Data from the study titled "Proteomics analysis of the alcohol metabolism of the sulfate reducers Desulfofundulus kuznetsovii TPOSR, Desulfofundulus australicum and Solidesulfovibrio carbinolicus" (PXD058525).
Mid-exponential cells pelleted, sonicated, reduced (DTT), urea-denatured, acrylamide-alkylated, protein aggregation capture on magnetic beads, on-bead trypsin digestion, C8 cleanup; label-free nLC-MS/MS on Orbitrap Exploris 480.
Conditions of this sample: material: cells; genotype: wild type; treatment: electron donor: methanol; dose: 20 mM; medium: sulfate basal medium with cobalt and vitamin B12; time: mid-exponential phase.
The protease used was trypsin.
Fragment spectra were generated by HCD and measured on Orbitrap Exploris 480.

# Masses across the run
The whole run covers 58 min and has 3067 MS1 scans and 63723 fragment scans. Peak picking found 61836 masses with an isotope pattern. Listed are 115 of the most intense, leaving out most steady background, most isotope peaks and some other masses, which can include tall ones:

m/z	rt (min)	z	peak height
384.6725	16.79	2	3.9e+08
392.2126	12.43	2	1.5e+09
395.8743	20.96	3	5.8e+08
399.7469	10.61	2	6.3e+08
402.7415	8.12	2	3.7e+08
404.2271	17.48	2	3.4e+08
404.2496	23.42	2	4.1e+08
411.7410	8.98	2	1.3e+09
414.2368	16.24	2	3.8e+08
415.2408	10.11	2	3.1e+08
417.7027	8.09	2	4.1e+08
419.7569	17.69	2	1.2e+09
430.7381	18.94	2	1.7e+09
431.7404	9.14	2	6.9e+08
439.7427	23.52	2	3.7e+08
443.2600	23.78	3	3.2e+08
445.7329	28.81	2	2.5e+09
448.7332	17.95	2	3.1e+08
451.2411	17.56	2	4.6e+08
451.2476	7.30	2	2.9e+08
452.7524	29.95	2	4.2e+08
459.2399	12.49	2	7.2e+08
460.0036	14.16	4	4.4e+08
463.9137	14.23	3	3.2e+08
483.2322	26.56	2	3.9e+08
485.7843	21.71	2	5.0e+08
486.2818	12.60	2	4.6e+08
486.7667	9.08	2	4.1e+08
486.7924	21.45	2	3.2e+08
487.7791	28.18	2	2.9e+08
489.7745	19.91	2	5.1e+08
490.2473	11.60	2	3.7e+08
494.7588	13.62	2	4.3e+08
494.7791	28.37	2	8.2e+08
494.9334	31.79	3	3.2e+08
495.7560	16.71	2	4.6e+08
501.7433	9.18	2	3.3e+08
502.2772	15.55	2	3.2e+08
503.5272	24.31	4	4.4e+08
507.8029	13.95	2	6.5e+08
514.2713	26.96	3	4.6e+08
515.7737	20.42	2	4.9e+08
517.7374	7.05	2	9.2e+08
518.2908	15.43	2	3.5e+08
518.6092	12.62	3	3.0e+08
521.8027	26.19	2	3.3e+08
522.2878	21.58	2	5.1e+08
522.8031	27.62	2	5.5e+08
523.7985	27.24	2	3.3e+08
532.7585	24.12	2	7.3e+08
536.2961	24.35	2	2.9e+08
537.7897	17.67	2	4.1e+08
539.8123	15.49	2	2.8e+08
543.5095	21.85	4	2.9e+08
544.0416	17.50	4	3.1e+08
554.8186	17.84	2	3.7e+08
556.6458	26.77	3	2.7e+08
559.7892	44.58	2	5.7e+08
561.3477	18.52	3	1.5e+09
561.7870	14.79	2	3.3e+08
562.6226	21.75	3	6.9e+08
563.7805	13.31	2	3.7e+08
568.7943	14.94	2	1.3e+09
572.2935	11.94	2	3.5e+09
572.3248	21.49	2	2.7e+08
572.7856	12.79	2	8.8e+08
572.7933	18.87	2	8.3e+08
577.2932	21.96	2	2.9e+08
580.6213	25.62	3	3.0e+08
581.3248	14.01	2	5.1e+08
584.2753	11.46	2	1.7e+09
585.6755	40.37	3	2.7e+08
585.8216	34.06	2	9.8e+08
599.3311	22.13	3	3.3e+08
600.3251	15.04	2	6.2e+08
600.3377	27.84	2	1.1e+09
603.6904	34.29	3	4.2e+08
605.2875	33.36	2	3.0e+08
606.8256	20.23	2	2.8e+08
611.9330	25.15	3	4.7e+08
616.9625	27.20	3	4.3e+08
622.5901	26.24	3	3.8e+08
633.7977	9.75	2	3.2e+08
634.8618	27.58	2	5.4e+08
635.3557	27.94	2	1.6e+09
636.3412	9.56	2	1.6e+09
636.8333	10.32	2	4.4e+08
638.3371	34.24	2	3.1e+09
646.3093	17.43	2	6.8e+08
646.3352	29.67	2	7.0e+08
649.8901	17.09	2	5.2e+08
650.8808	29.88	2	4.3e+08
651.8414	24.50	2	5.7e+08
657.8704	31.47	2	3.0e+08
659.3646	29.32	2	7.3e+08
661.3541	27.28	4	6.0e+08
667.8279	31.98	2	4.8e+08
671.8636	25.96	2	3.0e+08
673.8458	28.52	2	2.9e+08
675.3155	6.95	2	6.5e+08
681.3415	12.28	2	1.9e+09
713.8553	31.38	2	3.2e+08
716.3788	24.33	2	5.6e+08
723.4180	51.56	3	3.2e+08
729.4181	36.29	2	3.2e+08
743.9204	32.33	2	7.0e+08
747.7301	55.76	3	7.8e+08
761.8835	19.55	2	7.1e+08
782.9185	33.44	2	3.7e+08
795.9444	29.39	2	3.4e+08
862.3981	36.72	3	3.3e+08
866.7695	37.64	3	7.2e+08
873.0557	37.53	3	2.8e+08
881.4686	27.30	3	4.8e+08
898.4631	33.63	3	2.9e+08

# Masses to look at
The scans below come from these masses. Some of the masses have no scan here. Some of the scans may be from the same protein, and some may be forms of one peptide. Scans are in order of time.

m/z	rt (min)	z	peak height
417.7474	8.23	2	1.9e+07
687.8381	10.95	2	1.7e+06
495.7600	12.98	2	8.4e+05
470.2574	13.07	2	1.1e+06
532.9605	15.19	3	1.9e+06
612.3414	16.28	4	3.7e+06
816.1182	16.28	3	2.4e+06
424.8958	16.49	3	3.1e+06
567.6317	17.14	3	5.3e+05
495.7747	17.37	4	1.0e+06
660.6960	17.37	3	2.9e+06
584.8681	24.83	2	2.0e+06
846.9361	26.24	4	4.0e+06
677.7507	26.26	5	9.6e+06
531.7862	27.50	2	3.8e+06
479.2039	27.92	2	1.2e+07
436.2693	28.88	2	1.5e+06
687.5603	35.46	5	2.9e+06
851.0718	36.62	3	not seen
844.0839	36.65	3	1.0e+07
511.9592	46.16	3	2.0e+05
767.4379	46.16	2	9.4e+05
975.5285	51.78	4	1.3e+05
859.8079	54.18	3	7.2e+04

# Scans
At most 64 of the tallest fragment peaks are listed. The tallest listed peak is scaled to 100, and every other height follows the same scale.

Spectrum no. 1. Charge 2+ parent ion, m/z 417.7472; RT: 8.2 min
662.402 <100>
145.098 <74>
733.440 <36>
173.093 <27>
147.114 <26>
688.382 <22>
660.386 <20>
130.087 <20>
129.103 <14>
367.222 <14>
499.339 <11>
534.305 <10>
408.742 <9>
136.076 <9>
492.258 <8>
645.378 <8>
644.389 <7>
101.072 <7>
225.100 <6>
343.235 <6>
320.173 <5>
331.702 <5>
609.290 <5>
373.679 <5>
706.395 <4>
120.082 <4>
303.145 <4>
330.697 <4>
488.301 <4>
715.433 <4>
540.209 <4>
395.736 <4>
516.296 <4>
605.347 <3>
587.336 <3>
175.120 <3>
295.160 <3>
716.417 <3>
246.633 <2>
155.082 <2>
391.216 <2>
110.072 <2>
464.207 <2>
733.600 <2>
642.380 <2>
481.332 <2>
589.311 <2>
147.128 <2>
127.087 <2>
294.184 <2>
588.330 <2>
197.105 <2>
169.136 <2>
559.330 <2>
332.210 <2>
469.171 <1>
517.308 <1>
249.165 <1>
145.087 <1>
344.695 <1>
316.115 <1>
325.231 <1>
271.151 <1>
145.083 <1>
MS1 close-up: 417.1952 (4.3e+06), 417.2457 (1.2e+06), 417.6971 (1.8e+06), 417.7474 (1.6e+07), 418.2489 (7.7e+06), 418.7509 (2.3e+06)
First choice: TAYRPVK (confidence 99%)
Source protein: Chemotaxis protein (C3Y92_12585, A0A4P6HLF4, Solidesulfovibrio carbinolicus)
Marked peaks:
- y1, 147.114
- y3, 343.235
- y4, 499.339
- y5, 662.402
- y5^2, 331.702
- y6, 733.440
- y6^2, 367.222
- b2, 173.093
- b4, 492.258
- b4^2, 246.633
- b5, 589.311
- b5^2, 295.160
- b6, 688.382
- b6^2, 344.695
- y1-18, 129.103
- y1-17, 130.087
- y5-17, 645.378
- y6-17, 716.417
- b2-18, 155.082
- a2, 145.098
- a6, 660.386
- prec-18^2, 408.742
- int(YR), 320.173
- int(YRPV), 516.296
- immonium Y, 136.076

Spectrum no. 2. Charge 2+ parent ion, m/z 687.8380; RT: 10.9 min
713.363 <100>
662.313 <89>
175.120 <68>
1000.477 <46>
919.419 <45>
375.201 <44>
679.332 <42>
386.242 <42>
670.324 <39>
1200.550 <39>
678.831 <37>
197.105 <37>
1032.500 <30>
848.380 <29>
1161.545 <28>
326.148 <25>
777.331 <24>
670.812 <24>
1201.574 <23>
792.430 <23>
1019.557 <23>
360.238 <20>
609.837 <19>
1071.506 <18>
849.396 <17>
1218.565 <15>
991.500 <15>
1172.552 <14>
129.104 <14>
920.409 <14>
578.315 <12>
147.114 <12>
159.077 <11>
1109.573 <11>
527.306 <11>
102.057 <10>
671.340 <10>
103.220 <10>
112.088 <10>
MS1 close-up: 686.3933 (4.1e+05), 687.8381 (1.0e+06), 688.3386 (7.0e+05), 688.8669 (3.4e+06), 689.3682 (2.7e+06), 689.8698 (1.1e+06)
First choice: GRELAADSAEAER (confidence 99%)
Source protein: GTPase (C3Y92_08865, A0A4P6HMW0, Solidesulfovibrio carbinolicus)
Marked peaks:
- y1, 175.120
- y3, 375.201
- y6, 662.313
- y8, 848.380
- y9, 919.419
- y10, 1032.500
- y11, 1161.545
- b7, 713.363
- b10, 1000.477
- b11, 1071.506
- b12, 1200.550
- b2-17, 197.105
- b3-17, 326.148
- prec-18^2, 678.831
- prec-17^2, 679.332
- int(SA), 159.077
- immonium E, 102.057
- immonium R-17, 112.088

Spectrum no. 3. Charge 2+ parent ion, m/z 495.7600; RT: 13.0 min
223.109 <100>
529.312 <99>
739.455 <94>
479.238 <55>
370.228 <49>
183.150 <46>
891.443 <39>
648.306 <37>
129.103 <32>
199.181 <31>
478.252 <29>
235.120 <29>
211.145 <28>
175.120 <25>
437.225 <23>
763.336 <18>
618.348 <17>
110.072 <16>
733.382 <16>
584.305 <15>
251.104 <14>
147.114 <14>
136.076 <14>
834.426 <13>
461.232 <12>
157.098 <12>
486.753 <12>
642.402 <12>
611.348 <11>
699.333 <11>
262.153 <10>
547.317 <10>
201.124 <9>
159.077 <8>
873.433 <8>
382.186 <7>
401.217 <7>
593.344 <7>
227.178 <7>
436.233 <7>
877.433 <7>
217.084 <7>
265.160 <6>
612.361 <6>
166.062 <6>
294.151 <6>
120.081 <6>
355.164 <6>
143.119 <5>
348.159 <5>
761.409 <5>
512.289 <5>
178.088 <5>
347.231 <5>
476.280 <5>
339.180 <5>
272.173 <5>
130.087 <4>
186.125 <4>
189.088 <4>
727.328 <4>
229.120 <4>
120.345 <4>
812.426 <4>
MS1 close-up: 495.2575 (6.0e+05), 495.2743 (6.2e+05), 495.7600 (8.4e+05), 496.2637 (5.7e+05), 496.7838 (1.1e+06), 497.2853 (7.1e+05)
First choice: VGTDAAESIK (confidence 99%)
Source protein: Isocitrate dehydrogenase (NAD+) (SAMN02745219_02406, A0A1M6ISS6, Desulfofundulus thermosubterraneus)
Marked peaks:
- y1, 147.114
- y3, 347.231
- y4, 476.280
- y5, 547.317
- y6, 618.348
- y7, 733.382
- y8, 834.426
- y9, 891.443
- b2, 157.098
- y1-17, 130.087
- y9-18, 873.433
- y9-18^2, 437.225
- b4-18, 355.164
- a2, 129.103
- prec-18^2, 486.753
Further peaks fit a co-eluting peptide: SYPLPERK/2 at m/z 495.28, with b2 251.104, b3 348.159, y4 529.312, y5 642.402, y6 739.455

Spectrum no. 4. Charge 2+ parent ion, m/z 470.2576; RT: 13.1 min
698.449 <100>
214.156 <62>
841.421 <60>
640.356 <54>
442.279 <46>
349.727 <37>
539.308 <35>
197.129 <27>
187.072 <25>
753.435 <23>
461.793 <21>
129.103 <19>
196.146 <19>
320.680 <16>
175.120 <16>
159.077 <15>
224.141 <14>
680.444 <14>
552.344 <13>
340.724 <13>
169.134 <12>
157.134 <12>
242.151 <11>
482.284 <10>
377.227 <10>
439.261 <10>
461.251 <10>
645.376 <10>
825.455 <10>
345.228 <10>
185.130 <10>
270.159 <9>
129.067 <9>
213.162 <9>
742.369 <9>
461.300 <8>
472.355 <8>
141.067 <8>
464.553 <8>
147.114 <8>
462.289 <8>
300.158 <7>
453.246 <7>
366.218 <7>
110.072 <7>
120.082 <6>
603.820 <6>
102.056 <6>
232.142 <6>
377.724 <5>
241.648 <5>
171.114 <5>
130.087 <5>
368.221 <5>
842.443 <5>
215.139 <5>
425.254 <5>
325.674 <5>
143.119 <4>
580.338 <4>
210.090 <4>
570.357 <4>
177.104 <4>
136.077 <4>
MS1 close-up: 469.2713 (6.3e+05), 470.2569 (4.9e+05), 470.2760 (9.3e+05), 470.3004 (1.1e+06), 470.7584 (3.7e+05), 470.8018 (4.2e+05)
First choice: GELTGHLGR (confidence 99%)
Source protein: GTPase (C3Y92_08865, A0A4P6HMW0, Solidesulfovibrio carbinolicus)
Marked peaks:
- y1, 175.120
- y2, 232.142
- y3, 345.228
- y4, 482.284
- y4^2, 241.648
- y5, 539.308
- y5^2, 270.159
- y6, 640.356
- y6^2, 320.680
- y7, 753.435
- y7^2, 377.227
- b2, 187.072
- b3, 300.158
- y7-18^2, 368.221
- a2, 159.077
- prec-18^2, 461.251
- immonium E, 102.056
- immonium H, 110.072

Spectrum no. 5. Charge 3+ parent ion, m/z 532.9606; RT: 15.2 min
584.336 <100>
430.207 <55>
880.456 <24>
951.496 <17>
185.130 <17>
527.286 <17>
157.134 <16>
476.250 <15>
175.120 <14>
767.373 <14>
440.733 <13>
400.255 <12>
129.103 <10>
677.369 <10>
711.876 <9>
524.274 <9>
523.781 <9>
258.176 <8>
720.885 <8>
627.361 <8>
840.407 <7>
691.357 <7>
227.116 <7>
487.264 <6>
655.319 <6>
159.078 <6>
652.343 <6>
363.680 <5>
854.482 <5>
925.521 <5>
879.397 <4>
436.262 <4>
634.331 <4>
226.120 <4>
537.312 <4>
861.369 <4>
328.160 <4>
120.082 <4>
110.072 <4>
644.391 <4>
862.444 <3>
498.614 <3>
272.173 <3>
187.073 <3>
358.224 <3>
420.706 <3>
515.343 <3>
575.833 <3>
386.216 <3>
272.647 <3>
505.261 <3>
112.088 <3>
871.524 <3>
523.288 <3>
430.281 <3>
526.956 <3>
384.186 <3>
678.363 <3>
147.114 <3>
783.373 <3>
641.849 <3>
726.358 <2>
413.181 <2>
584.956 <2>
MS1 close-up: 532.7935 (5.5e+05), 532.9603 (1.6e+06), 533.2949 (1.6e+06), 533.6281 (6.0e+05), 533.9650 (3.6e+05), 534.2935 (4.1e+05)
First choice: SRADPQAGGIEALRR (confidence 99%)
Source protein: GTPase (C3Y92_08865, A0A4P6HMW0, Solidesulfovibrio carbinolicus)
Marked peaks:
- y1, 175.120
- y4, 515.343
- y4^2, 258.176
- y5, 644.391
- y8, 871.524
- y8^2, 436.262
- y11^2, 584.336
- y12^2, 641.849
- y13^2, 677.369
- b4, 430.207
- b6, 655.319
- b6^2, 328.160
- b7, 726.358
- b7^2, 363.680
- b8, 783.373
- b9, 840.407
- b9^2, 420.706
- b14^2, 711.876
- y5-17, 627.361
- y8-17, 854.482
- y9-17, 925.521
- b2-17, 227.116
- b4-17, 413.181
- prec-18^3, 526.956
- prec-17^3, 527.286
- int(AD-28), 159.078
- int(AD), 187.073
- int(PQ), 226.120
- immonium R-17, 112.088
Further peaks fit a co-eluting peptide: IALDDHPGVK/2 at m/z 532.79, with y1 147.114, b2 185.130, y4 400.255, y6 652.343, y7 767.373, y8 880.456, y9 951.496

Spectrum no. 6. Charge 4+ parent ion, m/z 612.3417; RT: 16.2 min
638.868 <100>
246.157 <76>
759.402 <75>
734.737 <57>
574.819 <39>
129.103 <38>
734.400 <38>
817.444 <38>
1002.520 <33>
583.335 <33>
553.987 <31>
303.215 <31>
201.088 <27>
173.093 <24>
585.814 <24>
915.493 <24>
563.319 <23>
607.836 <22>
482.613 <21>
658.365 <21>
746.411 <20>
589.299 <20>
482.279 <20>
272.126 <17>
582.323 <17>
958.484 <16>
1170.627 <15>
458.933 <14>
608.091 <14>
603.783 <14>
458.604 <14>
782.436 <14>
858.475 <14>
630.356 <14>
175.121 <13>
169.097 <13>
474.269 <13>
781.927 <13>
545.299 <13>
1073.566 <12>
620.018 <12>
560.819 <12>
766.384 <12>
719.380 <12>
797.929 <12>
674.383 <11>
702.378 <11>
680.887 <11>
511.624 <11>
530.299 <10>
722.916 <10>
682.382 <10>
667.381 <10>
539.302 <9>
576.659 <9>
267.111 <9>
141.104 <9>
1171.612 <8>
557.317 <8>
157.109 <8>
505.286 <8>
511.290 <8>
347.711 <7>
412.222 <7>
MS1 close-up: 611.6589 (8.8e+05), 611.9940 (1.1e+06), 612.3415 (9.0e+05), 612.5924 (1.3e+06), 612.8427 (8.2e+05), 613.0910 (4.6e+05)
First choice: RPAAAARPSGAAAKPASGVGIDLDAR (confidence 99%)
Source protein: Chemotaxis protein (C3Y92_12585, A0A4P6HLF4, Solidesulfovibrio carbinolicus)
Marked peaks:
- y1, 175.121
- y2, 246.157
- y4, 474.269
- y5, 589.299
- y6, 702.378
- y7, 759.402
- y8, 858.475
- y9, 915.493
- y10, 1002.520
- y11, 1073.566
- y12, 1170.627
- y12^2, 585.814
- b7^2, 347.711
- b12^2, 539.302
- b13^2, 574.819
- b14^2, 638.868
- b15^3, 458.604
- b16^2, 722.916
- b16^3, 482.279
- b17^3, 511.290
- b18^3, 530.299
- b19^3, 563.319
- b20^3, 582.323
- b21^3, 620.018
- b22^3, 658.365
- b24^3, 734.400
- y1-18, 157.109
- b14-17^2, 630.356
- prec-18^4, 607.836
- prec-17^4, 608.091
- int(PA-28), 141.104
- int(PA), 169.097
- int(PASGV), 412.222
- b16^3+i, 482.613
- b17^3+i, 511.624
- b24^3+i, 734.737

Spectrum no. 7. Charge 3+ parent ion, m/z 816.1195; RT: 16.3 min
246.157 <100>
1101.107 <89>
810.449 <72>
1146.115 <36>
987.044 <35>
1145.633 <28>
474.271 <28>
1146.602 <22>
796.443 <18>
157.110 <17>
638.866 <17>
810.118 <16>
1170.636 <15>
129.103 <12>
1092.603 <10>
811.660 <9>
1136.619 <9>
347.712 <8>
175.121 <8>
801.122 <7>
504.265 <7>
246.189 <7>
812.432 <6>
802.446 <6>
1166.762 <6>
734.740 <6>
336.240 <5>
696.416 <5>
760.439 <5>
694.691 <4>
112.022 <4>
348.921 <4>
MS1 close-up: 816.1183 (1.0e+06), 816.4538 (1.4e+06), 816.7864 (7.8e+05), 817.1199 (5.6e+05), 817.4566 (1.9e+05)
Same neutral mass as scan 6, at another charge and at about the same time. The peaks in common include that scan's b7^2, b14^2, y1, y2, y4 and y12.
First choice: RPAAAARPSGAAAKPASGVGIDLDAR (confidence 60%)
Source protein: Chemotaxis protein (C3Y92_12585, A0A4P6HLF4, Solidesulfovibrio carbinolicus), if the peptide is right
Marked peaks:
- y1, 175.121
- y2, 246.157
- y4, 474.271
- y12, 1170.636
- y25^2, 1145.633
- b7^2, 347.712
- b14^2, 638.866
- b22^2, 987.044
- b24^2, 1101.107
- b25^2, 1136.619
- y1-18, 157.110
- b24-17^2, 1092.603
- prec-18^3, 810.118
- prec-17^3, 810.449

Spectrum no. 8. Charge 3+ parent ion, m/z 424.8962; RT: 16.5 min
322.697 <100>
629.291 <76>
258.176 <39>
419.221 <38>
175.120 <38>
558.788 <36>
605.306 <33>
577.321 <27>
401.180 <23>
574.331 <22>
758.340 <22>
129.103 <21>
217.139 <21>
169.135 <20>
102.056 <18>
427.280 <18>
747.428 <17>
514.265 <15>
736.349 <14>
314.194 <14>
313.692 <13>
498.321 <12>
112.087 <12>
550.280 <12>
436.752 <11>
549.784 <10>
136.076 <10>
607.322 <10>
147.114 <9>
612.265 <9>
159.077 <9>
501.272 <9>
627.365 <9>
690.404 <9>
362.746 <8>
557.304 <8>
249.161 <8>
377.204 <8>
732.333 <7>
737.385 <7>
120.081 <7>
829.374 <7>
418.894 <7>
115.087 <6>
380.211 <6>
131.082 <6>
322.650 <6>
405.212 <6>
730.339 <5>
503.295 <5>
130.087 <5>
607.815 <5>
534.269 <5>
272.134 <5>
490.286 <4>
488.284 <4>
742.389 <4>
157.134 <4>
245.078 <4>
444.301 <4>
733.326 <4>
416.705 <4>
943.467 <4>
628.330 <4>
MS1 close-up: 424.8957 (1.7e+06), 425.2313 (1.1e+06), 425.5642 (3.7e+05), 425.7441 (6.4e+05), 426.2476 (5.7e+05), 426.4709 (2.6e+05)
First choice: RDELDEALRR (confidence 99%)
Source protein: GTPase (C3Y92_08865, A0A4P6HMW0, Solidesulfovibrio carbinolicus)
Marked peaks:
- y1, 175.120
- y3, 444.301
- y4^2, 258.176
- y5^2, 322.697
- y6^2, 380.211
- y7^2, 436.752
- y8^2, 501.272
- y9^2, 558.788
- b2, 272.134
- b3, 401.180
- b4, 514.265
- b5, 629.291
- b6, 758.340
- b7, 829.374
- b9^2, 549.784
- y2-17, 314.194
- y3-17, 427.280
- y4-17, 498.321
- y5-17, 627.365
- y5-18^2, 313.692
- y6-17, 742.389
- y9-17^2, 550.280
- b5-17, 612.265
- a6, 730.339
- prec-18^3, 418.894
- prec-17^3, 419.221
- int(DE), 245.078
- immonium E, 102.056
- immonium R-17, 112.087
Further peaks fit a co-eluting peptide: TGISLTEK/2 at m/z 424.74, with y1 147.114, b2 159.077, y3 377.204, y4 490.286, y5 577.321, y6 690.404, y7 747.428

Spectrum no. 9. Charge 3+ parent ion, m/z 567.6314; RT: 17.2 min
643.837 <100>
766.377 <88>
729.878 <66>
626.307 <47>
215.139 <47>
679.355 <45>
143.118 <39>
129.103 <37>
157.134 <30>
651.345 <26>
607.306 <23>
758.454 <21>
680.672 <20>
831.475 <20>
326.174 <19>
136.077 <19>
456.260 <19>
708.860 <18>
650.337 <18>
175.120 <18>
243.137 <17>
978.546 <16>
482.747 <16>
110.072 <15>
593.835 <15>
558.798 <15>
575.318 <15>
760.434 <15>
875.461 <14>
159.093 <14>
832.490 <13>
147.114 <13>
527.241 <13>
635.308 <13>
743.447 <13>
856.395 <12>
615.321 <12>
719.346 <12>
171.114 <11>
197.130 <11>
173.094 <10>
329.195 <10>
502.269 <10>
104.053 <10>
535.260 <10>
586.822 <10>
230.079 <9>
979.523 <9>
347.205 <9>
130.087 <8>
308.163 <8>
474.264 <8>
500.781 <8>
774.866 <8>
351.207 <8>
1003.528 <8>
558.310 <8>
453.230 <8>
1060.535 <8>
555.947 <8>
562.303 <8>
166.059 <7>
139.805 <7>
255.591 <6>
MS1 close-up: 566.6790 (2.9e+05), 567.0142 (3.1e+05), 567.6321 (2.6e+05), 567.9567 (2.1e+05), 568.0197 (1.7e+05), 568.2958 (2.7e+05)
First choice: ELTAGGGHFAGKLDATR (confidence 99%)
Source protein: GTPase (C3Y92_08865, A0A4P6HMW0, Solidesulfovibrio carbinolicus)
Marked peaks:
- y1, 175.120
- y3, 347.205
- y5, 575.318
- y7, 760.434
- y8, 831.475
- y9, 978.546
- y10^2, 558.310
- y11^2, 586.822
- y12^2, 615.321
- y13^2, 643.837
- y14^2, 679.355
- y15^2, 729.878
- b2, 243.137
- y3-18, 329.195
- b3-18, 326.174
- a2, 215.139
- immonium H, 110.072

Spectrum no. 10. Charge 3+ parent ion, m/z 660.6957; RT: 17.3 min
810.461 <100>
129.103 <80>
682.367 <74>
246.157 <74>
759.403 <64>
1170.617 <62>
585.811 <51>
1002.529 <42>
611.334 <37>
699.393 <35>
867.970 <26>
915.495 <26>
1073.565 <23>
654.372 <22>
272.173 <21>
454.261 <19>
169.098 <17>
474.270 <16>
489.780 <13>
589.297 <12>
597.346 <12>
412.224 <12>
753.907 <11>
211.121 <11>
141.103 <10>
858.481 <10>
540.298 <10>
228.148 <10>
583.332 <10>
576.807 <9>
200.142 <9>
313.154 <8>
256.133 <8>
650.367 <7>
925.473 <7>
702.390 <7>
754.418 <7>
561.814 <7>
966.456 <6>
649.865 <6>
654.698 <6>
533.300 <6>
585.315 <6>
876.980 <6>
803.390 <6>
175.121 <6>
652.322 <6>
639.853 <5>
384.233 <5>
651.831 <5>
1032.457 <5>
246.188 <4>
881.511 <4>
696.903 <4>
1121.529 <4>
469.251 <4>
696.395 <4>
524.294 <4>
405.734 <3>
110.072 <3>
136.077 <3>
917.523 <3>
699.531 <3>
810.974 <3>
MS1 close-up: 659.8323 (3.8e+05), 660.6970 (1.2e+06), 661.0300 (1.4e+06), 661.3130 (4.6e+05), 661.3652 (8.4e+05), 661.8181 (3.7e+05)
Relative to scan 6, the neutral mass is about 466.27 Da lighter. Shared peaks include that scan's y6, y7, y8, y9, y10, y11, y12 and y12^2. Shifted by that mass, divided by the ion's charge: scan 6's b14^2 to 405.734 (b9^2 here), b16^2 to 489.780 (b11^2 here).
First choice: ARPSGAAAKPASGVGIDLDAR (confidence 99%)
Source protein: Chemotaxis protein (C3Y92_12585, A0A4P6HLF4, Solidesulfovibrio carbinolicus)
Marked peaks:
- y1, 175.121
- y2, 246.157
- y4, 474.270
- y5, 589.297
- y6, 702.390
- y7, 759.403
- y8, 858.481
- y9, 915.495
- y10, 1002.529
- y11, 1073.565
- y12, 1170.617
- y12^2, 585.811
- y13^2, 649.865
- y19^2, 876.980
- b2, 228.148
- b5, 469.251
- b6, 540.298
- b7, 611.334
- b8, 682.367
- b9, 810.461
- b9^2, 405.734
- b10^2, 454.261
- b11^2, 489.780
- b12^2, 533.300
- b13^2, 561.814
- b15^2, 639.853
- b16^2, 696.395
- b17^2, 753.907
- b19^2, 867.970
- y12-18^2, 576.807
- b2-17, 211.121
- b12-18^2, 524.294
- a7, 583.332
- a8, 654.372
- prec-18^3, 654.698
- int(PA-28), 141.103
- int(PA), 169.098
- int(AK), 200.142
- int(PAS), 256.133
- int(PSGA), 313.154
- int(PASGV), 412.224
- y13^2+i, 650.367

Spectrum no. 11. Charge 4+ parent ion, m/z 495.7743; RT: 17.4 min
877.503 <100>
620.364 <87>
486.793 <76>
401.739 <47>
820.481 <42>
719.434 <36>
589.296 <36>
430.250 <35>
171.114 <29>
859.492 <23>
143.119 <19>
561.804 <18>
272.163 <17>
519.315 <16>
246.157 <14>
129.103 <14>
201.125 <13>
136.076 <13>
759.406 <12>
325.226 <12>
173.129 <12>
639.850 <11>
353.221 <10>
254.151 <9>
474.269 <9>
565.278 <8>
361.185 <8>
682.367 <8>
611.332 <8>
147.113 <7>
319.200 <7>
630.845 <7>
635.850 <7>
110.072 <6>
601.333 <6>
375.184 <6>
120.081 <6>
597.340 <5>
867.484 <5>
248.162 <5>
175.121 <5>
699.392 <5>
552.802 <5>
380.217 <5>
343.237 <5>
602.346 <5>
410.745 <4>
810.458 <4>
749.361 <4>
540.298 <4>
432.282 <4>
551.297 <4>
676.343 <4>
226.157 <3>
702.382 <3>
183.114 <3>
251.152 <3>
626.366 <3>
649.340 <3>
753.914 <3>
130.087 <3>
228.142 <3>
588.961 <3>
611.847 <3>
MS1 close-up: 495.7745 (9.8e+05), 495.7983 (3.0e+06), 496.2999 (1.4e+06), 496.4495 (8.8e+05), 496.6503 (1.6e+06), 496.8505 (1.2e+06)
The same neutral mass as scan 10, in a different charge state and at about the same time. Shared peaks include that scan's b15^2, b17^2, y1, y2, y4, y5, y6 and y7.
First choice: ARPSGAAAKPASGVGIDLDAR (confidence 99%)
Source protein: Chemotaxis protein (C3Y92_12585, A0A4P6HLF4, Solidesulfovibrio carbinolicus)
Marked peaks:
- y1, 175.121
- y2, 246.157
- y3, 361.185
- y4, 474.269
- y5, 589.296
- y6, 702.382
- y7, 759.406
- b2, 228.142
- b6, 540.298
- b7, 611.332
- b8, 682.367
- b9, 810.458
- b13^2, 561.804
- b15^2, 639.850
- b17^2, 753.914
- b13-18^2, 552.802
- b14-18^2, 602.346
- b15-18^2, 630.845

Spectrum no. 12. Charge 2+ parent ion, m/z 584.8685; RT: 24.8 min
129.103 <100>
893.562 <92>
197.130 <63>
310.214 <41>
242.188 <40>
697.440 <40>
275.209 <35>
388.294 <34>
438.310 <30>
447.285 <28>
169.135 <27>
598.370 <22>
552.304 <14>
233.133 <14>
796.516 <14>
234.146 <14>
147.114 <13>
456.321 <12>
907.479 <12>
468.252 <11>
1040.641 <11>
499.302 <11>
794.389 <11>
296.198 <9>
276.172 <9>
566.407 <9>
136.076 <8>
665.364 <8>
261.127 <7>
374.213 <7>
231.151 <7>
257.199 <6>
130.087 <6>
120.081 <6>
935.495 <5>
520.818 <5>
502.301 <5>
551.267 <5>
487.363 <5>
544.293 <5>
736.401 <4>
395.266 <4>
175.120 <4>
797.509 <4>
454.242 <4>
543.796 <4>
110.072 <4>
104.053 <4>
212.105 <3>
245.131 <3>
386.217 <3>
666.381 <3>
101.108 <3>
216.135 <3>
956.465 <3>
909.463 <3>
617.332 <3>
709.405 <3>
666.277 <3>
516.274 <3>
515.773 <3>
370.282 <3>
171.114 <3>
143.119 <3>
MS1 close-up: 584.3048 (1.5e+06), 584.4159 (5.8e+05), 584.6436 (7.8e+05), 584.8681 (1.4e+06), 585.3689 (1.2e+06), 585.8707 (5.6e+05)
First choice: KFPVVVINPR (confidence 99%)
Source protein: IS110 family transposase (C3Y92_18890, A0A4V0YRB2, Solidesulfovibrio carbinolicus)
Marked peaks:
- y1, 175.120
- y3, 386.217
- y4, 499.302
- y5, 598.370
- y6, 697.440
- y7, 796.516
- y8, 893.562
- y8^2, 447.285
- y9^2, 520.818
- b2, 276.172
- a1, 101.108
- int(PVV), 296.198
- int(PVVV), 395.266
- immonium F, 120.081

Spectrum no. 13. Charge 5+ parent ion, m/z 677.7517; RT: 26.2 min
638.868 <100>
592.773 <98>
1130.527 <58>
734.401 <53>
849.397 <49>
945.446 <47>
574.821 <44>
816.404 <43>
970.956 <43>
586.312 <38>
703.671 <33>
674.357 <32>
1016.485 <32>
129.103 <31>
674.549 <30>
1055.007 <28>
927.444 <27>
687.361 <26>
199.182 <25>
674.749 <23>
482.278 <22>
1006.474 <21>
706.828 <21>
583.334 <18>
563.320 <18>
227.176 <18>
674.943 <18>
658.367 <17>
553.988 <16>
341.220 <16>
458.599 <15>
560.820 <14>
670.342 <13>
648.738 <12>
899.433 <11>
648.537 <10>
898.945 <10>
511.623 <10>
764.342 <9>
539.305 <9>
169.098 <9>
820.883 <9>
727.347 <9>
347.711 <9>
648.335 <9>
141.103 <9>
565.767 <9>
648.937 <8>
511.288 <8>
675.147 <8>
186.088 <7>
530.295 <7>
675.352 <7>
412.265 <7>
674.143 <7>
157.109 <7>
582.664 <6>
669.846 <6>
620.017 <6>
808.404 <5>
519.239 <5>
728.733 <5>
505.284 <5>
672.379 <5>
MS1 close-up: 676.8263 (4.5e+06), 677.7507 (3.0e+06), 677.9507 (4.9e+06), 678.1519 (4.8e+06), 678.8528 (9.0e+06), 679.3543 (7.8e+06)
Compared with scan 6, this peptide measures about 938.38 Da heavier. The peaks in common include that scan's b15^3, b16^3, b17^3, b18^3, b19^3, b21^3, b22^3 and b24^3. Shifted by that mass, divided by the ion's charge: that scan's y12^2 to 1055.007 (y19^2 here).
First choice: RPAAAARPSGAAAKPASGVGIDLDARDDEFERF (confidence 90%)
Source protein: Chemotaxis protein (C3Y92_12585, A0A4P6HLF4, Solidesulfovibrio carbinolicus)
Marked peaks:
- y5, 727.347
- y9^2, 592.773
- y11^2, 706.828
- y12^2, 764.342
- y13^2, 820.883
- y14^2, 849.397
- y16^2, 927.444
- y17^2, 970.956
- y18^2, 1006.474
- y19^2, 1055.007
- y19^3, 703.671
- b7^2, 347.711
- b12^2, 539.305
- b13^2, 574.821
- b14^2, 638.868
- b15^3, 458.599
- b16^3, 482.278
- b17^3, 511.288
- b18^3, 530.295
- b19^3, 563.320
- b21^3, 620.017
- b22^3, 658.367
- b24^3, 734.401
- prec-18^5, 674.143
- int(PA-28), 141.103
- int(PA), 169.098
- b17^3+i, 511.623

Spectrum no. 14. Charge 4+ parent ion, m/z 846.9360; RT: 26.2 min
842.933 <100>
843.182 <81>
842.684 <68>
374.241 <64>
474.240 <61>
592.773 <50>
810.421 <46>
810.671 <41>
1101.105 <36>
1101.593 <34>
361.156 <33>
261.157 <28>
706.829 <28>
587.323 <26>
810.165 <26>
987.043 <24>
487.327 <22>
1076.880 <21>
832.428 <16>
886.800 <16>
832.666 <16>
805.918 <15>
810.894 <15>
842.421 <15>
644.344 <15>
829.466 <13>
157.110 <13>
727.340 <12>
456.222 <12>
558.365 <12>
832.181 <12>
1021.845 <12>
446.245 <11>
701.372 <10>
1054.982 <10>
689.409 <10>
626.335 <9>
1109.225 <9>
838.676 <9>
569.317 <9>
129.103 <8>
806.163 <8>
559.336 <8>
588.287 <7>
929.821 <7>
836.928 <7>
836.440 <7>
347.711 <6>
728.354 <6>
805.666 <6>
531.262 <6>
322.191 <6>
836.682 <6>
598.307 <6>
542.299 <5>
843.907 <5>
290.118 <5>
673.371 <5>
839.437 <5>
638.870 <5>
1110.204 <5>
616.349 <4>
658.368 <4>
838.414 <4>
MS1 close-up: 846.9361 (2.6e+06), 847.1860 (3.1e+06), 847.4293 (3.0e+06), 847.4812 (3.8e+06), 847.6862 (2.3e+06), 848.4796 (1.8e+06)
The same neutral mass as scan 13, at another charge and at about the same time. Recurring here: scan 13's b7^2, b14^2, b22^3, y5, y9^2 and y11^2.
First choice: RPAAAARPSGAAAKPASGVGIDLDARDDEFERF (confidence 90%)
Source protein: Chemotaxis protein (C3Y92_12585, A0A4P6HLF4, Solidesulfovibrio carbinolicus)
Marked peaks:
- y2, 322.191
- y4, 598.307
- y5, 727.340
- y9^2, 592.773
- y11^2, 706.829
- y19^2, 1054.982
- y32^3, 1076.880
- b7^2, 347.711
- b14^2, 638.870
- b22^2, 987.043
- b22^3, 658.368
- b24^2, 1101.105
- b28^3, 886.800
- b29^3, 929.821
- b31^3, 1021.845
- prec-18^4, 842.421
- prec-17^4, 842.684
- prec-17^4+i, 842.933
- prec-17^4+2i, 843.182

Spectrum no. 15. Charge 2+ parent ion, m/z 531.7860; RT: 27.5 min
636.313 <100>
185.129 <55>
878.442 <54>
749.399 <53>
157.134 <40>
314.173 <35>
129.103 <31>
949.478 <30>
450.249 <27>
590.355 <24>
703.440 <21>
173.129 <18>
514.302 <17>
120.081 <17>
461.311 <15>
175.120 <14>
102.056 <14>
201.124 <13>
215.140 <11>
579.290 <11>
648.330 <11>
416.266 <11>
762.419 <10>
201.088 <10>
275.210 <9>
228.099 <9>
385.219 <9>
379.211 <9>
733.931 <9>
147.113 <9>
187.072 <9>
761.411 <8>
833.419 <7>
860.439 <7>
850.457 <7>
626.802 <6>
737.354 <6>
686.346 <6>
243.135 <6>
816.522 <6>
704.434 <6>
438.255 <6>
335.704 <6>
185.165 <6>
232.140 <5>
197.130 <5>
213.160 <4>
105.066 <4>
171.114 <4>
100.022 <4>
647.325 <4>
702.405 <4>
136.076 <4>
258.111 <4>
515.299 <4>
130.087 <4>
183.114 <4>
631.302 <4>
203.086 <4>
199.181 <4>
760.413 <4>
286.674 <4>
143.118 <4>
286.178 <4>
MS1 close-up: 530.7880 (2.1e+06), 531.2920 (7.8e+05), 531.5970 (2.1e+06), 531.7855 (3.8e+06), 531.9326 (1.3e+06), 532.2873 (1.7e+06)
First choice: LAELGEAFGR (confidence 99%)
Source protein: GTPase (C3Y92_08865, A0A4P6HMW0, Solidesulfovibrio carbinolicus)
Marked peaks:
- y1, 175.120
- y2, 232.140
- y3, 379.211
- y4, 450.249
- y5, 579.290
- y6, 636.313
- y7, 749.399
- y8, 878.442
- y9, 949.478
- b2, 185.129
- b3, 314.173
- a2, 157.134
- a3, 286.178
- int(LG-28), 143.118
- int(LG), 171.114
- int(GE), 187.072
- int(AE), 201.088
- int(EL-28), 215.140
- int(EL), 243.135
- int(GEA), 258.111
- immonium E, 102.056
- immonium F, 120.081

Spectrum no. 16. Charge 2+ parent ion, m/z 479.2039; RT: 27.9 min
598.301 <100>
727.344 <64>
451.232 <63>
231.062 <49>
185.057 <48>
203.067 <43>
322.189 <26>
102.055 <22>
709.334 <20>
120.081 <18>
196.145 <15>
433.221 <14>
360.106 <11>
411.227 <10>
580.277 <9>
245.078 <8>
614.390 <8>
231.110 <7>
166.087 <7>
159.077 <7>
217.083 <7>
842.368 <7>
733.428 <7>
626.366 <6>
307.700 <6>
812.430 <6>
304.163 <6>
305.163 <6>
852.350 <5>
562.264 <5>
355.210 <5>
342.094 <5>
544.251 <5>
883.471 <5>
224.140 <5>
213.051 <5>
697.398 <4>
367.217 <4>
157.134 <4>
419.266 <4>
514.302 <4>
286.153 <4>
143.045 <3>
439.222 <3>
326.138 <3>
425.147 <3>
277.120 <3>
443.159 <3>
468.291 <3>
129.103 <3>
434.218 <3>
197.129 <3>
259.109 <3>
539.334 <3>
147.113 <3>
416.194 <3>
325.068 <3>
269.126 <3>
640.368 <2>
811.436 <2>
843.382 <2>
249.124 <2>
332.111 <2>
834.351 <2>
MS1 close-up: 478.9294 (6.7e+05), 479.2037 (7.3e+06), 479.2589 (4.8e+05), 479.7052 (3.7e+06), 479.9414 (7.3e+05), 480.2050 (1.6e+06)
Relative to scan 14, this peptide measures about 2427.32 Da lighter. Recurring here: scan 14's y2, y4 and y5.
First choice: DDEFERF (confidence 99%)
Source protein: Chemotaxis protein (C3Y92_12585, A0A4P6HLF4, Solidesulfovibrio carbinolicus)
Marked peaks:
- y1, 166.087
- y2, 322.189
- y3, 451.232
- y4, 598.301
- y5, 727.344
- y6, 842.368
- b2, 231.062
- b3, 360.106
- y2-17, 305.163
- y3-18, 433.221
- y5-18, 709.334
- b2-18, 213.051
- b3-18, 342.094
- a2, 203.067
- a3, 332.111
- int(DE-28), 217.083
- int(DE), 245.078
- int(EF-28), 249.124
- int(EF-18), 259.109
- int(EF), 277.120
- int(ER), 286.153
- int(EFER), 562.264
- immonium E, 102.055
- immonium F, 120.081

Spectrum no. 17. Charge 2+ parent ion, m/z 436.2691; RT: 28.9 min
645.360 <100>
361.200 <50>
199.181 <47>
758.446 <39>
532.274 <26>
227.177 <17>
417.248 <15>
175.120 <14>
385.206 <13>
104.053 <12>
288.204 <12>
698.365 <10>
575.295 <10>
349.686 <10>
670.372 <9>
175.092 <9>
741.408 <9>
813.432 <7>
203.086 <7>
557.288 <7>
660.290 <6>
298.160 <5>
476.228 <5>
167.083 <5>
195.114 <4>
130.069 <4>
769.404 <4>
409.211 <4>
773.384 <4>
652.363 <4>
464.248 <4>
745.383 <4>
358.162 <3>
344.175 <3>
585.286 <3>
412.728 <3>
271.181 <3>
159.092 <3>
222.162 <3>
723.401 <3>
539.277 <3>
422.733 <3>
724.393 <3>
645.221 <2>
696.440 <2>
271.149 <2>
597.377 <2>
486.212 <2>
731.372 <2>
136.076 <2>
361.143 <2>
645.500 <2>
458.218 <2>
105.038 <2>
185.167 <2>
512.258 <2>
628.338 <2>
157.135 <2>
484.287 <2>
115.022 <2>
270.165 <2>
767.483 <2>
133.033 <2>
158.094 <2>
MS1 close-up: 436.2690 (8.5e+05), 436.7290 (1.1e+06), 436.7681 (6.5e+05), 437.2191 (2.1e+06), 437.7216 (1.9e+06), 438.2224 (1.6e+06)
First choice: ILLDELR (confidence 99%)
Source protein: GTPase (C3Y92_08865, A0A4P6HMW0, Solidesulfovibrio carbinolicus)
Marked peaks:
- y1, 175.120
- y2, 288.204
- y3, 417.248
- y4, 532.274
- y5, 645.360
- y6, 758.446
- b2, 227.177
- y1-17, 158.094
- y2-17, 271.181
- y5-17, 628.338
- a2, 199.181
- int(LDE), 358.162

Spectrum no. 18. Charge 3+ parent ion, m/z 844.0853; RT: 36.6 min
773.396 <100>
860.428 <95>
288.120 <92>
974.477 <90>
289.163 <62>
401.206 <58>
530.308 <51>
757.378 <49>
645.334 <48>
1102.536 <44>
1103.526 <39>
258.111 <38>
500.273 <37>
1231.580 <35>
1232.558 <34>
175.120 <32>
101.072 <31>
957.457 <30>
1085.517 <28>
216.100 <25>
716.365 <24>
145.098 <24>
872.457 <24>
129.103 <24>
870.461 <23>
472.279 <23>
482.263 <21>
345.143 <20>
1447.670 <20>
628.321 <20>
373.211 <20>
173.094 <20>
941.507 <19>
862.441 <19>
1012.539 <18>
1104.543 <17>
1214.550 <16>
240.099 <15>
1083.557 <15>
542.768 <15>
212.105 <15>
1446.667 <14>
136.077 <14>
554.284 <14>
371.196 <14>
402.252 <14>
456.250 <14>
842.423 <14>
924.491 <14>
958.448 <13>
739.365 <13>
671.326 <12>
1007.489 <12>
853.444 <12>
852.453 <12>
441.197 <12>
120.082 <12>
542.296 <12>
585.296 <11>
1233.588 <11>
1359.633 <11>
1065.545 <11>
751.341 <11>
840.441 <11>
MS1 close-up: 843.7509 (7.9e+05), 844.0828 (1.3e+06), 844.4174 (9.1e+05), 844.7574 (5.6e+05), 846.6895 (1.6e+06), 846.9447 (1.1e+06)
First choice: TADLVQEIAAASQEQNSGADQINR at M+1 (confidence 99%)
Source protein: Chemotaxis protein (C3Y92_12585, A0A4P6HLF4, Solidesulfovibrio carbinolicus)
Marked peaks:
- y1, 175.120
- y2, 289.163
- y3, 402.252
- y4, 530.308
- y5, 645.334
- y6, 716.365
- y7, 773.396
- y8, 860.428
- y9, 974.477
- y10, 1102.536
- y11, 1231.580
- y12, 1359.633
- y13, 1446.667
- b2, 173.094
- b3, 288.120
- b4, 401.206
- b5, 500.273
- b7, 757.378
- b8, 870.461
- b9, 941.507
- b10, 1012.539
- y8-18, 842.423
- y9-17, 957.457
- y10-17, 1085.517
- y10-18^2, 542.768
- y11-17, 1214.550
- y12-18^2, 671.326
- b5-18, 482.263
- b7-18, 739.365
- b8-18, 852.453
- b8-17, 853.444
- a2, 145.098
- a4, 373.211
- a5, 472.279
- int(SQ), 216.100
- int(QE-18), 240.099
- int(QE), 258.111
- int(SQE), 345.143
- int(QEI), 371.196
- int(DLVQ), 456.250
- immonium Q, 101.072
- y13+i, 1447.670

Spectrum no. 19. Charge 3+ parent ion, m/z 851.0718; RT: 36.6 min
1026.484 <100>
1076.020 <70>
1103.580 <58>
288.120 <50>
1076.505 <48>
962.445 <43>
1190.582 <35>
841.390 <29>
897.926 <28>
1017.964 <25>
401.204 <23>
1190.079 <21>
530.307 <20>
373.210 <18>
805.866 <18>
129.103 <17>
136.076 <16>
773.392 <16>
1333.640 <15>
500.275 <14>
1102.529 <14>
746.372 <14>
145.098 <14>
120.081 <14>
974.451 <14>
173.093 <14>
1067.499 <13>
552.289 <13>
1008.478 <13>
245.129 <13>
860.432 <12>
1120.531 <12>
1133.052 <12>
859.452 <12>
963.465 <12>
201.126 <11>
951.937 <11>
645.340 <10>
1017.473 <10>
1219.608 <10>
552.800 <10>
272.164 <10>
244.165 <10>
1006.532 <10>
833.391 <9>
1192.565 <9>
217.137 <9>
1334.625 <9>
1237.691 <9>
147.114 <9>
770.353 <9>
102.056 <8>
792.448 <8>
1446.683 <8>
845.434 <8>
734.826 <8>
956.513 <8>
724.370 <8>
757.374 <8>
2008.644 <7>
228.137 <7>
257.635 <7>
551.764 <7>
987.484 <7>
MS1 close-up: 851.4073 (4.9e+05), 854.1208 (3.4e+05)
First choice: TADLVQEIAAASQEQNSGADQINR with a sodium ion in place of a proton (+21.982 Da) (unlocalised) (confidence 90%)
Source protein: Chemotaxis protein (C3Y92_12585, A0A4P6HLF4, Solidesulfovibrio carbinolicus)
Marked peaks:
- y4, 530.307
- y5, 645.340
- y7, 773.392
- y8, 860.432
- y9, 974.451
- y10, 1102.529
- y10^2, 551.764
- y13^2, 734.826
- y14^2, 770.353
- y15^2, 805.866
- y16^2, 841.390
- y17^2, 897.926
- y18^2, 962.445
- y19^2, 1026.484
- y20^2, 1076.020
- y22^2, 1190.079
- b2, 173.093
- b3, 288.120
- b4, 401.204
- b5, 500.275
- b7, 757.374
- y19-18^2, 1017.473
- y19-17^2, 1017.964
- y20-17^2, 1067.499
- a2, 145.098
- a4, 373.210
- int(VQ), 228.137
- immonium E, 102.056
- y22^2+i, 1190.582

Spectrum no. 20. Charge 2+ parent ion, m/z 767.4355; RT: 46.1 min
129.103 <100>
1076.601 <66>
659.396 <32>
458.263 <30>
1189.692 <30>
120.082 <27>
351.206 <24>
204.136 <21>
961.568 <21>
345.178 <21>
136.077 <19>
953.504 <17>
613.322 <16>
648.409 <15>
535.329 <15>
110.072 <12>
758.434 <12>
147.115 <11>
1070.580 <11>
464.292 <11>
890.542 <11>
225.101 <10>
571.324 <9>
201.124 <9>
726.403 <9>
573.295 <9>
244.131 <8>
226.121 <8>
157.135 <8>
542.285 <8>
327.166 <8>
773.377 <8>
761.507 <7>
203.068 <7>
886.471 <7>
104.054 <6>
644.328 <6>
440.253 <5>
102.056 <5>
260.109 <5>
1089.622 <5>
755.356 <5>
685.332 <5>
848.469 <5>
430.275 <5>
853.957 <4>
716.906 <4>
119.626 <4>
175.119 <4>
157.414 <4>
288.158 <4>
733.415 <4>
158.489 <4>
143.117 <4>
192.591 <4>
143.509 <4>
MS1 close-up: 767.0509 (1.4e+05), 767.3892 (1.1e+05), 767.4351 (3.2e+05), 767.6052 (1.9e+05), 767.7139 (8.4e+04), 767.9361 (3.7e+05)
First choice: TDKIDAEILALFGK (confidence 99%)
Source protein: IS110 family transposase (C3Y92_18890, A0A4V0YRB2, Solidesulfovibrio carbinolicus)
Marked peaks:
- y1, 147.115
- y2, 204.136
- y3, 351.206
- y4, 464.292
- y5, 535.329
- y6, 648.409
- y7, 761.507
- y8, 890.542
- y9, 961.568
- y10, 1076.601
- y11, 1189.692
- y12^2, 659.396
- y13^2, 716.906
- b3, 345.178
- b4, 458.263
- b5, 573.295
- b6, 644.328
- b7, 773.377
- b8, 886.471
- b10, 1070.580
- y1-18, 129.103
- b3-18, 327.166
- b4-18, 440.253
- b7-18, 755.356
- prec-18^2, 758.434
- int(DK), 244.131
- immonium E, 102.056
- immonium F, 120.082

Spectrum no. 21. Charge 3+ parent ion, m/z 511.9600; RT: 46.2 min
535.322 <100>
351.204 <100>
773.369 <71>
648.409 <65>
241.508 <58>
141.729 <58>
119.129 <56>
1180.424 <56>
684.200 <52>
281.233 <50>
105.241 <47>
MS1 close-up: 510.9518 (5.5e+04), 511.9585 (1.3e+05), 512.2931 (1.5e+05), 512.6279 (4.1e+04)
Same neutral mass as scan 20, at another charge and at about the same time. The peaks in common include that scan's b7, y3, y5 and y6.
First choice: TDKIDAEILALFGK (confidence 90%)
Source protein: IS110 family transposase (C3Y92_18890, A0A4V0YRB2, Solidesulfovibrio carbinolicus)
Marked peaks:
- y3, 351.204
- y5, 535.322
- y6, 648.409
- b7, 773.369

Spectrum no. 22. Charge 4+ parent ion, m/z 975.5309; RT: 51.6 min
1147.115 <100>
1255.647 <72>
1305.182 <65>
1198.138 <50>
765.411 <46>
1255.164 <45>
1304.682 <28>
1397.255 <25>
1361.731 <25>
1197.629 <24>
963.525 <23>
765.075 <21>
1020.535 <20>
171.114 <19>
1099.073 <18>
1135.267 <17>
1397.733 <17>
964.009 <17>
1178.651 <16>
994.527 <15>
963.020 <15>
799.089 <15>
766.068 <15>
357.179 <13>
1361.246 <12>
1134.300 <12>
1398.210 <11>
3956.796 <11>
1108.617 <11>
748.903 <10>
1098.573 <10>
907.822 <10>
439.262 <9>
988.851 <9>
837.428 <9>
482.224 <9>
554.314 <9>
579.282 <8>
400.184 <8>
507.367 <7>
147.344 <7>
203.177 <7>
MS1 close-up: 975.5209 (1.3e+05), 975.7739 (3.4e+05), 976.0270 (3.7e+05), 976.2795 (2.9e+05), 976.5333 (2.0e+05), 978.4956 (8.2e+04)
First choice: VAVDNPLLDGLAIVDTPGVDSIIDRHQEITEAFIPR (confidence 90%)
Source protein: GTPase (C3Y92_08865, A0A4P6HMW0, Solidesulfovibrio carbinolicus)
Marked peaks:
- y12^2, 748.903
- y16^2, 963.020
- y17^2, 1020.535
- y19^2, 1098.573
- y20^2, 1147.115
- y20^3, 765.075
- y21^2, 1197.629
- y22^2, 1255.164
- y23^2, 1304.682
- y24^3, 907.822
- b2, 171.114
- b10, 994.527
- b12, 1178.651
- b5-17, 482.224
- b6-17, 579.282
- int(DGLA), 357.179
- int(AVDN), 400.184
- y20^3+i, 765.411
- y16^2+i, 963.525
- y19^2+i, 1099.073
- y21^2+i, 1198.138
- y23^2+i, 1305.182

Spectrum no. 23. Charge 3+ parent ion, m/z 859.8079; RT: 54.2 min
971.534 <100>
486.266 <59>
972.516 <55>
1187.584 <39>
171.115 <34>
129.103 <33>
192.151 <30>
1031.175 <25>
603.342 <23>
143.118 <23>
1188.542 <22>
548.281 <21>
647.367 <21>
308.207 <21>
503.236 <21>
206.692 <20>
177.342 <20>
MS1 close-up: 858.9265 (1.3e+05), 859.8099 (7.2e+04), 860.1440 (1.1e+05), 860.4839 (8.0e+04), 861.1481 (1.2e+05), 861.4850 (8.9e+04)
First choice: VAVDNPLLDGLAIVDTPGVDSIIDR (confidence 60%)
Source protein: GTPase (C3Y92_08865, A0A4P6HMW0, Solidesulfovibrio carbinolicus), if the peptide is right
Marked peaks:
- y5, 603.342
- y9, 971.534
- y9^2, 486.266
- y11, 1187.584
- b2, 171.115
- a2, 143.118

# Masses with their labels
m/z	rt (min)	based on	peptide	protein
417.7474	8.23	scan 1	TAYRPVK	Chemotaxis protein (A0A4P6HLF4)
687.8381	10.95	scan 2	GRELAADSAEAER	GTPase (A0A4P6HMW0)
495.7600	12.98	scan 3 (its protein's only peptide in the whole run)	VGTDAAESIK	Isocitrate dehydrogenase (NAD+) (A0A1M6ISS6) (rests on one peptide)
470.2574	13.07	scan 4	GELTGHLGR	GTPase (A0A4P6HMW0)
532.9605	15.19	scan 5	SRADPQAGGIEALRR	GTPase (A0A4P6HMW0)
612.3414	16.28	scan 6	RPAAAARPSGAAAKPASGVGIDLDAR	Chemotaxis protein (A0A4P6HLF4)
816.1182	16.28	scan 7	RPAAAARPSGAAAKPASGVGIDLDAR (uncertain)	Chemotaxis protein (A0A4P6HLF4), if the peptide is right
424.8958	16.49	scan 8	RDELDEALRR	GTPase (A0A4P6HMW0)
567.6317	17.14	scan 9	ELTAGGGHFAGKLDATR	GTPase (A0A4P6HMW0)
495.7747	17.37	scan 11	ARPSGAAAKPASGVGIDLDAR	Chemotaxis protein (A0A4P6HLF4)
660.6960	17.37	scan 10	ARPSGAAAKPASGVGIDLDAR	Chemotaxis protein (A0A4P6HLF4)
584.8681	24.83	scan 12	KFPVVVINPR	IS110 family transposase (A0A4V0YRB2)
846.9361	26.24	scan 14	RPAAAARPSGAAAKPASGVGIDLDARDDEFERF	Chemotaxis protein (A0A4P6HLF4)
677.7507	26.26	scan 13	RPAAAARPSGAAAKPASGVGIDLDARDDEFERF	Chemotaxis protein (A0A4P6HLF4)
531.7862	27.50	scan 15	LAELGEAFGR	GTPase (A0A4P6HMW0)
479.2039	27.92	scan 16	DDEFERF	Chemotaxis protein (A0A4P6HLF4)
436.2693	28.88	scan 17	ILLDELR	GTPase (A0A4P6HMW0)
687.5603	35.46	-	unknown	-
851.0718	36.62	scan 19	TADLVQEIAAASQEQNSGADQINR + a sodium ion in place of a proton (+21.982 Da) (site open)	Chemotaxis protein (A0A4P6HLF4)
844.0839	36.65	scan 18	TADLVQEIAAASQEQNSGADQINR at M+1	Chemotaxis protein (A0A4P6HLF4)
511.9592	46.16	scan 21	TDKIDAEILALFGK	IS110 family transposase (A0A4V0YRB2)
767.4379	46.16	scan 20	TDKIDAEILALFGK	IS110 family transposase (A0A4V0YRB2)
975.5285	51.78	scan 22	VAVDNPLLDGLAIVDTPGVDSIIDRHQEITEAFIPR	GTPase (A0A4P6HMW0)
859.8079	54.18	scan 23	VAVDNPLLDGLAIVDTPGVDSIIDR (uncertain)	GTPase (A0A4P6HMW0), if the peptide is right

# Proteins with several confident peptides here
- Scans 1, 6, 10, 11, 13, 14, 16, 18 and 19: 6 peptides of Chemotaxis protein (C3Y92_12585, A0A4P6HLF4, Solidesulfovibrio carbinolicus). These scans cover residues 558-581, 631-637 and 645-677 of its 677 residues. Scan 7 may belong here too.
- Scans 2, 4, 5, 8, 9, 15, 17 and 22: 8 peptides of GTPase (C3Y92_08865, A0A4P6HMW0, Solidesulfovibrio carbinolicus). These scans cover residues 15-23, 108-143, 220-234, 238-254, 272-284, 353-362, 389-395 and 556-565 of its 569 residues. Scan 23 may belong here too.
- Scans 12, 20 and 21: 2 peptides of IS110 family transposase (C3Y92_18890, A0A4V0YRB2, Solidesulfovibrio carbinolicus). These scans cover residues 71-80 and 95-108 of its 314 residues.